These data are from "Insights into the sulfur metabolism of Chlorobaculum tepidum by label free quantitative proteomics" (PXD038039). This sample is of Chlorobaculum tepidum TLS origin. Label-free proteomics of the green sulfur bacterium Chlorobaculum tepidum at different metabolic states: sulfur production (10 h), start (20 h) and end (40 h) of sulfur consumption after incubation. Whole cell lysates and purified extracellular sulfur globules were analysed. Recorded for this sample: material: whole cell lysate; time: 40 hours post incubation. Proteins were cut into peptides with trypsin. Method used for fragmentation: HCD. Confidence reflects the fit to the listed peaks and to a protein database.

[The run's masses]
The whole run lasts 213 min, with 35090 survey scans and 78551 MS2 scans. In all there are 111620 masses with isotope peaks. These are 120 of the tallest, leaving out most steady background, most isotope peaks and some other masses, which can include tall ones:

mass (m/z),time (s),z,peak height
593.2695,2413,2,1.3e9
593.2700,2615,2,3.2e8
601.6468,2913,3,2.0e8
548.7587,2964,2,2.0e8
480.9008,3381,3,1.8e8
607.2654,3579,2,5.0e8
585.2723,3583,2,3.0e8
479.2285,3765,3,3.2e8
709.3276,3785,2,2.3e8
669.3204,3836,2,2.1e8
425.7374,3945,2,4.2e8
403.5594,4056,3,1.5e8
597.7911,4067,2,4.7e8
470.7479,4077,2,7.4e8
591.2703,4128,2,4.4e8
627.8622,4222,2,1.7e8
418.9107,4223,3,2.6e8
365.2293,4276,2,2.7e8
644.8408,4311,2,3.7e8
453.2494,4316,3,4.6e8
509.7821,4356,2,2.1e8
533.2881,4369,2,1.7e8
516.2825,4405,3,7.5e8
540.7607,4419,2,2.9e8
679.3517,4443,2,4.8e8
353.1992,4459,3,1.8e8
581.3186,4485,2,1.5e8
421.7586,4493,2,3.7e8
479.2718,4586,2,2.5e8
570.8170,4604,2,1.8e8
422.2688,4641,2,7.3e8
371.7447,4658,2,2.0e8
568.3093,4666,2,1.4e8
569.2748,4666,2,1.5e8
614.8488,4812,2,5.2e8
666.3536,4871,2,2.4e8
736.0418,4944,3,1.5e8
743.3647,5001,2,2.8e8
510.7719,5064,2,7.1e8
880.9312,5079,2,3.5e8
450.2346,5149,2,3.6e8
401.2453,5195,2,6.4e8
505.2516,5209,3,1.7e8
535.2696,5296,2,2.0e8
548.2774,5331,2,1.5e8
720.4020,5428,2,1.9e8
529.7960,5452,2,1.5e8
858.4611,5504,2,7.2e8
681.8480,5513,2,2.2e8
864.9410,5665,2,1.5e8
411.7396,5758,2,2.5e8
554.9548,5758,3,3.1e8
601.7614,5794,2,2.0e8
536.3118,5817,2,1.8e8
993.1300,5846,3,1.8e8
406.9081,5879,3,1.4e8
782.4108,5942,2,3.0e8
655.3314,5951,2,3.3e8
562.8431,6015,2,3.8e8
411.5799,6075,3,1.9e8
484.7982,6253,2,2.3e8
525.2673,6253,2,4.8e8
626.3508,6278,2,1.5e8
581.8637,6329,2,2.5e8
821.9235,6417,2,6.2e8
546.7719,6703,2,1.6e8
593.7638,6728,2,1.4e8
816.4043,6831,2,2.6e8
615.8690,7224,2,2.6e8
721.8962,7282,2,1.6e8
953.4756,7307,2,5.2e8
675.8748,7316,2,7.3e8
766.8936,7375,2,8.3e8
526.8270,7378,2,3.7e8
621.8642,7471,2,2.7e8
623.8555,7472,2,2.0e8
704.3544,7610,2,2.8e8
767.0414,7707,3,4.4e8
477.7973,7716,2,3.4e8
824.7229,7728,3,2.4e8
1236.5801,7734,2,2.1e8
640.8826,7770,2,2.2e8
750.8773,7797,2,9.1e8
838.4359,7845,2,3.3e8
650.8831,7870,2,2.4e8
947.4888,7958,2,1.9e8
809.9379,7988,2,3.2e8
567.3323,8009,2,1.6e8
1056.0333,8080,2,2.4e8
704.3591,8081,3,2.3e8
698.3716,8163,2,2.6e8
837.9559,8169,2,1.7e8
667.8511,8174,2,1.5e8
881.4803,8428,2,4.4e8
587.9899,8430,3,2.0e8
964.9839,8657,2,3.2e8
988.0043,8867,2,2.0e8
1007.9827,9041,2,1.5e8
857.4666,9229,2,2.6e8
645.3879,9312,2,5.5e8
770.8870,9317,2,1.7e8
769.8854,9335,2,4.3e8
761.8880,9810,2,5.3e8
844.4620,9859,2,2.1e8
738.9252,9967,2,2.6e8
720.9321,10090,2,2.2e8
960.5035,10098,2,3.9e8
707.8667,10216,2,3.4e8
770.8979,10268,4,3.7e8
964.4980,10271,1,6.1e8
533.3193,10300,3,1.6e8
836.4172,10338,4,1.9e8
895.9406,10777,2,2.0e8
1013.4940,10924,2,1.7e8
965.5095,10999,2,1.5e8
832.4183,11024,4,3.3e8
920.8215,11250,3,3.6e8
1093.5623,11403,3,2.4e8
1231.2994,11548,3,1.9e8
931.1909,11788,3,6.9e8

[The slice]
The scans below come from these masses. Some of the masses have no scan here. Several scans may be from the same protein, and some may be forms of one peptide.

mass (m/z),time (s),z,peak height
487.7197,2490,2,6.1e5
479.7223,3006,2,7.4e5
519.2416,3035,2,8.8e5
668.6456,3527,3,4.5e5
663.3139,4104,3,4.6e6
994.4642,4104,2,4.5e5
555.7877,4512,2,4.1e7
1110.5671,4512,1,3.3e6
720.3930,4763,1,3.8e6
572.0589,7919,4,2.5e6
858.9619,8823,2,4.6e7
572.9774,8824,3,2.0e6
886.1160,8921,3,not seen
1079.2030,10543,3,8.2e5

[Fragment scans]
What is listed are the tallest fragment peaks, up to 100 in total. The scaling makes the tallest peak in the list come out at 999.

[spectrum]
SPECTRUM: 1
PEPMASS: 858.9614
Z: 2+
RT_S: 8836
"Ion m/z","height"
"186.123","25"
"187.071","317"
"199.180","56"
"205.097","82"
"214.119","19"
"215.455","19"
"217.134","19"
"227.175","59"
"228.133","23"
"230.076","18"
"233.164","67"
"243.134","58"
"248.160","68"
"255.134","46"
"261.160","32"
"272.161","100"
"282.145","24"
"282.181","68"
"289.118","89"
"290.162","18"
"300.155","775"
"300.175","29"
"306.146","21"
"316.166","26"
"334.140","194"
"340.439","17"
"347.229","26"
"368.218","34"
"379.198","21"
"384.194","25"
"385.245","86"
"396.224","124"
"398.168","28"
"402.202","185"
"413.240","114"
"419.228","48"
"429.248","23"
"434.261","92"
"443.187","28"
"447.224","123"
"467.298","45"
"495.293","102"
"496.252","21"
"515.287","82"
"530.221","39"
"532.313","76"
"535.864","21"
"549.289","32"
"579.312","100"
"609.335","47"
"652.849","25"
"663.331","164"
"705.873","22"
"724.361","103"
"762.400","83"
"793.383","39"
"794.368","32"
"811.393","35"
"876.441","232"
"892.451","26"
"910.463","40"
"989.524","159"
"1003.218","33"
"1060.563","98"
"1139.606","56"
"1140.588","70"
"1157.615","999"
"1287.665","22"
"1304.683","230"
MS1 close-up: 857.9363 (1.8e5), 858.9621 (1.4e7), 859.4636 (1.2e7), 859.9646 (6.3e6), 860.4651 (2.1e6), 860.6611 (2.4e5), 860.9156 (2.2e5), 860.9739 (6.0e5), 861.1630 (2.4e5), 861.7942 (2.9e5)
Annotation:
ion	m/z
y2+ +TK	248.160
y3+ +V	347.229
y4+ +S	434.261
y5+ +D	549.289
y6+ +N	663.331
y7+ +V	762.400
y8+ +N	876.441
y9+ +I	989.524
y10+ +A	1060.563
y11+ +P	1157.615
y11++	579.312
y12+ +F	1304.683
y12++	652.849
b2+ +GE	187.071
b3+ +L	300.155
b4+ +L	413.240
y11-H2O+	1139.606
y11-NH3+	1140.588
y12-NH3+	1287.665
b3-H2O+	282.145
a3+	272.161
a4+	385.245
int NV-CO	186.123
int LL-CO	199.180
int NV	214.119
int LL	227.175
int IN	228.133
int ND	230.076
int LF-CO	233.164
int EL	243.134
int LF	261.160
int PAI	282.181
int FPA	316.166
int PAIN	396.224
int LFPA	429.248
int NVND	443.187
int PAINV	495.293
int PAINVN	609.335
Sequences that fit:
- GELLFPAINVNDSVTK	very high, 99%
Source protein: Adenosylhomocysteinase (ahcY, Q8KEG8)

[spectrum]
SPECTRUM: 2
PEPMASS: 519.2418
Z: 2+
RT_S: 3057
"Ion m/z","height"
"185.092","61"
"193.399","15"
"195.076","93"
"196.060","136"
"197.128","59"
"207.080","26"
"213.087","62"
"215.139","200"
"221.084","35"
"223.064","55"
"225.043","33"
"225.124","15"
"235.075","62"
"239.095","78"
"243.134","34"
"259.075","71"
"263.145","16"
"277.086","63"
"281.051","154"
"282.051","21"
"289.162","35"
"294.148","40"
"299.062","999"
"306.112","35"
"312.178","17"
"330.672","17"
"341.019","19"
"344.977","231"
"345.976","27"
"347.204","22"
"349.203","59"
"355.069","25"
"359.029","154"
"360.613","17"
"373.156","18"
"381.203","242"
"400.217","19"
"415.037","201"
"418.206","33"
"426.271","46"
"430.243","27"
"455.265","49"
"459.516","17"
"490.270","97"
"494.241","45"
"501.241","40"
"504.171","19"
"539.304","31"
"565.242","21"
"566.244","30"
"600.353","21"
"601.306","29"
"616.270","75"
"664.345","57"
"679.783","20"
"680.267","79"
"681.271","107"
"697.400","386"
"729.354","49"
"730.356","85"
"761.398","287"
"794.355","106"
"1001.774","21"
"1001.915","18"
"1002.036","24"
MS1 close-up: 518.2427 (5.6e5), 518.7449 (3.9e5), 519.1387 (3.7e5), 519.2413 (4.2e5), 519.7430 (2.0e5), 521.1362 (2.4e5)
Annotation:
ion	m/z
y3+ +ATR	347.204
y4+ +M[Oxidation]	494.241
y6+ +GL	664.345
y7+ +P	761.398
y7++	381.203
b2+ +EM[Oxidation]	277.086
y4-CH4SO+	430.243
y7-CH4SO+	697.400
y7-CH4SO++	349.203
b2-CH4SO+	213.087
b2-H2O+	259.075
Sequences that fit:
- EM[Oxidation]PGLM[Oxidation]ATR	high, 90%
Source protein: Adenosylhomocysteinase (ahcY, Q8KEG8)

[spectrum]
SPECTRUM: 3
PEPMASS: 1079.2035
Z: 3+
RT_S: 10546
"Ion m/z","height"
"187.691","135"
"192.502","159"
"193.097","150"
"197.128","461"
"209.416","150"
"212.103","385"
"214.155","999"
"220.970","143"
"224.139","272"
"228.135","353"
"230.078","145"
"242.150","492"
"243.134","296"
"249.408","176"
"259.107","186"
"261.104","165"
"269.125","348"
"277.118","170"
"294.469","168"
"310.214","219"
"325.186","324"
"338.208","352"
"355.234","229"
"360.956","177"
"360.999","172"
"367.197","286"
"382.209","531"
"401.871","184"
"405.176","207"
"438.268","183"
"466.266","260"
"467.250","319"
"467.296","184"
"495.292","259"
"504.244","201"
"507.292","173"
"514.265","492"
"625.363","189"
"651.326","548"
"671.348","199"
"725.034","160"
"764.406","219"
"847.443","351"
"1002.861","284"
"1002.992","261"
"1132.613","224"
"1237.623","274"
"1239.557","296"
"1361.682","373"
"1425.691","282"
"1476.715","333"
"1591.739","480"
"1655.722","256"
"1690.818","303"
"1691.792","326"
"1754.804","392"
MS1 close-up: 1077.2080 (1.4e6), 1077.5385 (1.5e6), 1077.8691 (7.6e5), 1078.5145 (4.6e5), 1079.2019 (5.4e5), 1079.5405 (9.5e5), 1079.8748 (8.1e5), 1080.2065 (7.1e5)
Annotation:
ion	m/z
y3+ +GYK	367.197
y4+ +F	514.265
y5+ +H	651.326
y6+ +I	764.406
y13+	1425.691
y15+ +DD	1655.722
y16+ +V	1754.804
b2+ +QI	242.150
b3+ +L	355.234
b26++	1361.682
y7-CH4SO+	847.443
y10-CH4SO+	1132.613
y14-CH4SO+	1476.715
y15-CH4SO+	1591.739
b2-H2O+	224.139
b3-NH3+	338.208
b4-H2O+	466.266
b4-NH3+	467.250
b12-H2O+	1237.623
a2+	214.155
int GGL	228.135
int DGG	230.078
int GPN	269.125
int PNL	325.186
int LGPN	382.209
int PNLI	438.268
Sequences that fit:
- QILEFEGGLGPNLIVDDGGDATLM[Oxidation]IHFGYK	high, 90%
Source protein: Adenosylhomocysteinase (ahcY, Q8KEG8)

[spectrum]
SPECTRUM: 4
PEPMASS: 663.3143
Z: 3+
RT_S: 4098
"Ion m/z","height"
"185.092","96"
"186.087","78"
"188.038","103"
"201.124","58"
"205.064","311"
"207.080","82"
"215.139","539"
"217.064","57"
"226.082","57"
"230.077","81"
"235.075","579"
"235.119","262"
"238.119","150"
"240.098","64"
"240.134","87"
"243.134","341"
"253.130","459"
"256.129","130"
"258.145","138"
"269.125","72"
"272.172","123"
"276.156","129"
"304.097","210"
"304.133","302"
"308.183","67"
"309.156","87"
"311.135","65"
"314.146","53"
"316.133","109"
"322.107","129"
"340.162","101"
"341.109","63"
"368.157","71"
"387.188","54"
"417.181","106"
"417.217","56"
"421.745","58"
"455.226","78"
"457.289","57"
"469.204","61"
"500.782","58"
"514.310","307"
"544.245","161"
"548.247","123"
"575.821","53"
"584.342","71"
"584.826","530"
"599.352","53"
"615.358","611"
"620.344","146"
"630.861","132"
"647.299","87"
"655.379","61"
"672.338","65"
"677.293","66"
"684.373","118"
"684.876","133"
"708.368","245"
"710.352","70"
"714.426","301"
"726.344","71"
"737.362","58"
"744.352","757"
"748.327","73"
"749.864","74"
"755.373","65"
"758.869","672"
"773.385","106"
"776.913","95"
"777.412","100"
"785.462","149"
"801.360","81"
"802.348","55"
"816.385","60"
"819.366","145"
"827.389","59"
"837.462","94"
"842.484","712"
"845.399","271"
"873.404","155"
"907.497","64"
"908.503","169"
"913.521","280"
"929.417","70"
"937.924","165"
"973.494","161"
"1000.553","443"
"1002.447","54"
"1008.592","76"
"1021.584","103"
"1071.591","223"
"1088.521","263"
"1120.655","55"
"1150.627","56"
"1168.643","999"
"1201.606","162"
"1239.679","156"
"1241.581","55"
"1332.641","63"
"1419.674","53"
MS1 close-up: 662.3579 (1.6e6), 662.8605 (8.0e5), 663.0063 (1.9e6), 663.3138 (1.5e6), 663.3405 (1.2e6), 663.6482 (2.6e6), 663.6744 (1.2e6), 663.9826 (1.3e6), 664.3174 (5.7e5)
Annotation:
ion	m/z
y2+ +EK	276.156
y6+	647.299
y7+ +P	744.352
y8+ +T	845.399
y9+ +K	973.494
y10+ +D	1088.521
y11+ +L	1201.606
y12+ +M	1332.641
y13+ +S	1419.674
y14++ +P	758.869
y15++ +D	816.385
y16++ +N	873.404
y17++ +E	937.924
b2+ +IE	243.134
y2-H2O+	258.145
y3-H2O+	387.188
y7-H2O+	726.344
y8-H2O+	827.389
y14-H2O++	749.864
y17-NH3++	929.417
a2+	215.139
int TPG-H2O	238.119
int TPG	256.129
int PGN	269.125
int PSM	316.133
int PGNA	340.162
int PGNAE	469.204
int PSMLD	544.245
int PSMLDK	672.338
Sequences that fit:
- IENDPSMLDKTPGNAEEK	very high, 99%
Source protein: Adenosylhomocysteinase (ahcY, Q8KEG8)
Another precursor seems to contribute: M[Oxidation]SSLGQGAAPASAGAVTGGKPR (3+), giving b2+ 235.075, y2+ 272.172, b3+ 322.107, y4+ 457.289, y5+ 514.310, y6+ 615.358, b7+ 677.293, y7+ 714.426, b8+ 748.327, y8+ 785.462, b9+ 819.366, y9+ 842.484, y10+ 913.521, y11+ 1000.553, y12+ 1071.591, y13+ 1168.643, y14+ 1239.679

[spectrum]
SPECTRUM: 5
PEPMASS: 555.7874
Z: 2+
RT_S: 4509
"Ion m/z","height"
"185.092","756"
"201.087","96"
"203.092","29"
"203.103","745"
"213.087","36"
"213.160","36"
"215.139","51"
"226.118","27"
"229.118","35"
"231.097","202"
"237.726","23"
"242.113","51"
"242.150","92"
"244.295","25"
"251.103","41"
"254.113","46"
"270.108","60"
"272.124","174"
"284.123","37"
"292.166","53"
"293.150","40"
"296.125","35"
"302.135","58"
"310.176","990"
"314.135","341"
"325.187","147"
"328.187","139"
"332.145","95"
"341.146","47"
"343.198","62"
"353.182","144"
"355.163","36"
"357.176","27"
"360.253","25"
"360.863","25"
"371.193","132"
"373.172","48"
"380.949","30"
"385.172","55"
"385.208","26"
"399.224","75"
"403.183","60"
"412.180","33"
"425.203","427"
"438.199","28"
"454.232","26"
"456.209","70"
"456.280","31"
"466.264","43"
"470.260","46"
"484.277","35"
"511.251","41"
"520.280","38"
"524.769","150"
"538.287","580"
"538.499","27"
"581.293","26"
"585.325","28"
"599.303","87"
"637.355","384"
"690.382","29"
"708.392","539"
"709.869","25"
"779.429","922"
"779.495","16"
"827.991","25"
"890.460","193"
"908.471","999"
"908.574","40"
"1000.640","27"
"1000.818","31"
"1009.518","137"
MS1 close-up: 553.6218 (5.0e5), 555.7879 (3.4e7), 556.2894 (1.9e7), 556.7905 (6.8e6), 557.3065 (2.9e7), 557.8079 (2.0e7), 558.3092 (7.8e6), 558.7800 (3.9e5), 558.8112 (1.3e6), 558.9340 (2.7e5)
Annotation:
ion	m/z
y2+ +YK	310.176
y3+ +D	425.203
y4+ +L	538.287
y5+ +V	637.355
y6+ +A	708.392
y7+ +A	779.429
y8+ +E	908.471
y9+ +T	1009.518
b2+ +TT	203.103
b3+ +E	332.145
b4+ +A	403.183
y2-H2O+	292.166
y2-NH3+	293.150
y4-H2O+	520.280
y6-H2O+	690.382
y8-H2O+	890.460
b2-H2O+	185.092
b3-H2O+	314.135
b4-H2O+	385.172
b5-H2O+	456.209
int EA	201.087
int TE-H2O	213.087
int VL	213.160
int LD	229.118
int TE	231.097
int AAV	242.150
int EAA-H2O	254.113
int EAA	272.124
int TEA-H2O	284.123
int TEA	302.135
int VLD	328.187
int EAAV	371.193
int TEAA	373.172
int AVLD	399.224
Sequences that fit:
- TTEAAVLDYK	very high, 99%
Source protein: Adenosylhomocysteinase (ahcY, Q8KEG8)

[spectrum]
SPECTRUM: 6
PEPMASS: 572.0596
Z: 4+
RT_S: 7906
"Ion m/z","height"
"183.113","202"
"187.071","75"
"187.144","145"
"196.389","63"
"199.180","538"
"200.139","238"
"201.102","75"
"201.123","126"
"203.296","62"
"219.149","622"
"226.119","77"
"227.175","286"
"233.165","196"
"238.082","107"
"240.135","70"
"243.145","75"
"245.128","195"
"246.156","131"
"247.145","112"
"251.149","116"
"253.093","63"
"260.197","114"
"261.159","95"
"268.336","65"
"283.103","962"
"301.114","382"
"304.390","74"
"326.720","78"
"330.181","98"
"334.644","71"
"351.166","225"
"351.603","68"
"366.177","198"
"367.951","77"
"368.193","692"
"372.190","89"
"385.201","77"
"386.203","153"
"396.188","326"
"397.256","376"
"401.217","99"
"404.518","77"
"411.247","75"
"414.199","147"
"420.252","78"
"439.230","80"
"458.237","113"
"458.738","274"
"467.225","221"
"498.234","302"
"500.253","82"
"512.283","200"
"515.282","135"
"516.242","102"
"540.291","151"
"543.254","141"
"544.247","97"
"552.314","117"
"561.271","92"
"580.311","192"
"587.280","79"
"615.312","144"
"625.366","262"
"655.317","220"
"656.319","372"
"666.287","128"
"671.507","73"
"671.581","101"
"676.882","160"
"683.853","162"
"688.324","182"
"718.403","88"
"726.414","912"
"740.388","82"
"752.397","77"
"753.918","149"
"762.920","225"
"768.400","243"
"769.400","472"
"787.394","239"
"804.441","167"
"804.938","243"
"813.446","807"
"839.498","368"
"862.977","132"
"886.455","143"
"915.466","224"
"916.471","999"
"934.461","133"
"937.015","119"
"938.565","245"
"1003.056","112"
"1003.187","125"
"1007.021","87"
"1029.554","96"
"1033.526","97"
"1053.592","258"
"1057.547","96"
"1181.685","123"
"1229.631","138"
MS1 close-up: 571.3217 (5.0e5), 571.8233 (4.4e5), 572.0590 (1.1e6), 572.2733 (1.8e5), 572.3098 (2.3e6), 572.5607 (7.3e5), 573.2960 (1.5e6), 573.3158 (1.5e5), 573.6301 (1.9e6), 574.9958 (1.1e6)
Annotation:
ion	m/z
y2+ +IK	260.197
y3+ +H	397.256
y4+ +D	512.283
y5+ +L	625.366
y6+ +T	726.414
y7+ +I	839.498
y7++	420.252
y8+ +V	938.565
y9+ +D	1053.592
y10+ +K	1181.685
y12++ +GN	676.882
y14++ +AT	762.920
y15++ +T	813.446
y16++ +V	862.977
b2+ +EG	187.071
b3+ +N	301.114
b4+ +I	414.199
b5+ +F	561.271
y7-H2O++	411.247
y13-H2O++	718.403
y14-H2O++	753.918
y15-H2O++	804.441
y15-NH3++	804.938
b3-H2O+	283.103
b4-H2O+	396.188
b5-H2O+	543.254
a4+	386.203
int LDH	366.177
int TGNK	401.217
int TLDH	467.225
Sequences that fit:
- EGNIFVTATGNKDVITLDHIK	very high, 99%
Source protein: Adenosylhomocysteinase (ahcY, Q8KEG8)

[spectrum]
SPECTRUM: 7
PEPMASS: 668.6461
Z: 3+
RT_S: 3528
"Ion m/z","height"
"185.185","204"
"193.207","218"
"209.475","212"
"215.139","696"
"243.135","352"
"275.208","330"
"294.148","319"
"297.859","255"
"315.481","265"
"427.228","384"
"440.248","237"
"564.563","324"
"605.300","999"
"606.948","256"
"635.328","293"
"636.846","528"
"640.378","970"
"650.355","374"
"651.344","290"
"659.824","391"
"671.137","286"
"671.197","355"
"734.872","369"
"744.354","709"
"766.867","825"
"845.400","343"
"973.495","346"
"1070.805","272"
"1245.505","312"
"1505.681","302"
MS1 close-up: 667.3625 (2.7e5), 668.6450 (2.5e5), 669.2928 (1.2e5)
Against scan 4, the neutral mass is about 16.00 Da heavier. Shared peaks include that scan's b2+, y7+, y8+ and y9+. Moved by the same mass, divided by the ion's charge: that scan's y14++ to 766.867.
Annotation:
ion	m/z
y7+	744.354
y8+ +T	845.400
y9+ +K	973.495
y14++	766.867
b2+ +IE	243.135
y14-CH4SO++	734.872
a2+	215.139
Sequences that fit:
- IENDPSM[Oxidation]LDKTPGNAEEK	high, 90%
Source protein: Adenosylhomocysteinase (ahcY, Q8KEG8)

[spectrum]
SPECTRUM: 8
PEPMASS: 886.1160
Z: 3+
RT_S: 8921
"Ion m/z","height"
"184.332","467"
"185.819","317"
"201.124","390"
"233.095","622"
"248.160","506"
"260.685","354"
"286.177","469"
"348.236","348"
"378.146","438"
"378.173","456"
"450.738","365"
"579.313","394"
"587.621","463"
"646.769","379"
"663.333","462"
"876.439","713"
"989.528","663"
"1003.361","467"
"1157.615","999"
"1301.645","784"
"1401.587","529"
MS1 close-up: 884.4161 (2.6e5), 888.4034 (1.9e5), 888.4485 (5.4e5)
Annotation:
ion	m/z
y2+ +TK	248.160
y6+	663.333
y8+ +NV	876.439
y9+ +I	989.528
y11+ +PA	1157.615
y11++	579.313
Sequences that fit:
- LYQM[Oxidation]MEKGELLFPAINVNDSVTK	very low, 30%
- LYQMM[Oxidation]EKGELLFPAINVNDSVTK	very low, 30%
The fragments leave the site open.
Source protein: Adenosylhomocysteinase (ahcY, Q8KEG8), if the peptide is right

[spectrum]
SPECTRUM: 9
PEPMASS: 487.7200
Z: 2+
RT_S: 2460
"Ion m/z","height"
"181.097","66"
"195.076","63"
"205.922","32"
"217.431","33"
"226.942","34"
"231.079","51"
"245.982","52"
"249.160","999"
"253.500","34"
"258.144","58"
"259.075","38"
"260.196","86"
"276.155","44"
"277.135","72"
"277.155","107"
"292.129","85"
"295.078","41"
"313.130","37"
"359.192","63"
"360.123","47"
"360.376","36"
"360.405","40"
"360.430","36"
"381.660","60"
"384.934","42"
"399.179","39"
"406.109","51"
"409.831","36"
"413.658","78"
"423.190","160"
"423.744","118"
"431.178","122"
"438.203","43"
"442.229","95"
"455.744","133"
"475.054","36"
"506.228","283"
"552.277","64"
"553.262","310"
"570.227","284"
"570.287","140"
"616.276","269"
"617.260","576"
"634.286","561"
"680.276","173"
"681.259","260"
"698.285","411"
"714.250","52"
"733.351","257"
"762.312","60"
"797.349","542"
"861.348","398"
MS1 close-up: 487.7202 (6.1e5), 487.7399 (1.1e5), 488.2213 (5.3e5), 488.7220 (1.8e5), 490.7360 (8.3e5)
Annotation:
ion	m/z
y2+ +EK	276.155
y3+ +M[Oxidation]	423.190
y4+ +M[Oxidation]	570.227
y5+ +Q	698.285
y6+ +Y	861.348
y6++	431.178
b2+ +LY	277.155
y2-H2O+	258.144
y3-CH4SO+	359.192
y4-CH4SO+	506.228
y5-CH4SO+	634.286
y5-H2O+	680.276
y5-NH3+	681.259
y6-CH4SO+	797.349
y6-CH4SO++	399.179
a2+	249.160
Sequences that fit:
- LYQM[Oxidation]M[Oxidation]EK	very high, 99%
Source protein: Adenosylhomocysteinase (ahcY, Q8KEG8)

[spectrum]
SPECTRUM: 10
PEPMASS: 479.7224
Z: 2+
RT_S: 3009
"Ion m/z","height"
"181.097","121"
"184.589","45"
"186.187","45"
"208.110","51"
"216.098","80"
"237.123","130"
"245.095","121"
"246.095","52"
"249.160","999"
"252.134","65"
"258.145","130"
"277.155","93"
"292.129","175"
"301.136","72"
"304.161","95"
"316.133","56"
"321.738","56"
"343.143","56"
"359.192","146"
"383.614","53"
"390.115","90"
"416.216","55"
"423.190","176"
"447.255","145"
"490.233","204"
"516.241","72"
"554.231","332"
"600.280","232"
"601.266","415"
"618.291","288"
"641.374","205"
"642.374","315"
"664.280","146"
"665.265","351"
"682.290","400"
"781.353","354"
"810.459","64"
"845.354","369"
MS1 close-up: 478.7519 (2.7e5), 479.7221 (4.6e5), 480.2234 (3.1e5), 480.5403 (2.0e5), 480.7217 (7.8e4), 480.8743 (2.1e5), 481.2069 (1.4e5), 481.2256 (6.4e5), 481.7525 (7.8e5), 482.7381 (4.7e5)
Relative to scan 9, this peptide measures about 16.00 Da lighter. The peaks in common include scan 9's b2+ and y3+. Moved by the same mass: scan 9's y4+ to 554.231, y5+ to 682.290, y6+ to 845.354.
Annotation:
ion	m/z
y3+ +M[Oxidation]EK	423.190
y4+ +M	554.231
y5+ +Q	682.290
y6+ +Y	845.354
b2+ +LY	277.155
y2-H2O+	258.145
y3-CH4SO+	359.192
y4-CH4SO+	490.233
y5-CH4SO+	618.291
y5-H2O+	664.280
y5-NH3+	665.265
y6-CH4SO+	781.353
a2+	249.160
int YQ	292.129
Sequences that fit:
- LYQMM[Oxidation]EK	high, 95%
Source protein: Adenosylhomocysteinase (ahcY, Q8KEG8)

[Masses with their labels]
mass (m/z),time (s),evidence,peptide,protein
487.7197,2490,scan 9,LYQM[Oxidation]M[Oxidation]EK,ahcY
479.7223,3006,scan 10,LYQMM[Oxidation]EK,ahcY
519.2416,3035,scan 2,EM[Oxidation]PGLM[Oxidation]ATR,ahcY
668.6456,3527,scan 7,IENDPSM[Oxidation]LDKTPGNAEEK,ahcY
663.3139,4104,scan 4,IENDPSMLDKTPGNAEEK,ahcY
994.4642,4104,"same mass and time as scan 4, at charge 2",IENDPSMLDKTPGNAEEK,ahcY
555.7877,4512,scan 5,TTEAAVLDYK,ahcY
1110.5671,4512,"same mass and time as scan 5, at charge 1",TTEAAVLDYK,ahcY
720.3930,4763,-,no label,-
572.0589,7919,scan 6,EGNIFVTATGNKDVITLDHIK,ahcY
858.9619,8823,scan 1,GELLFPAINVNDSVTK,ahcY
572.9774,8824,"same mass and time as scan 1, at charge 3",GELLFPAINVNDSVTK,ahcY
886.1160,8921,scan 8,LYQM[Oxidation]MEKGELLFPAINVNDSVTK (only a guess),"ahcY, if the peptide is right"
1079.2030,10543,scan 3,QILEFEGGLGPNLIVDDGGDATLM[Oxidation]IHFGYK,ahcY

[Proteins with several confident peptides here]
- Scans 1, 2, 3, 4, 5, 6, 7, 9 and 10: 7 peptides of Adenosylhomocysteinase (ahcY, Q8KEG8). These scans cover residues 2-11, 31-39, 119-166, 204-226 and 308-328 of its 471 residues. Scan 8 may belong here too.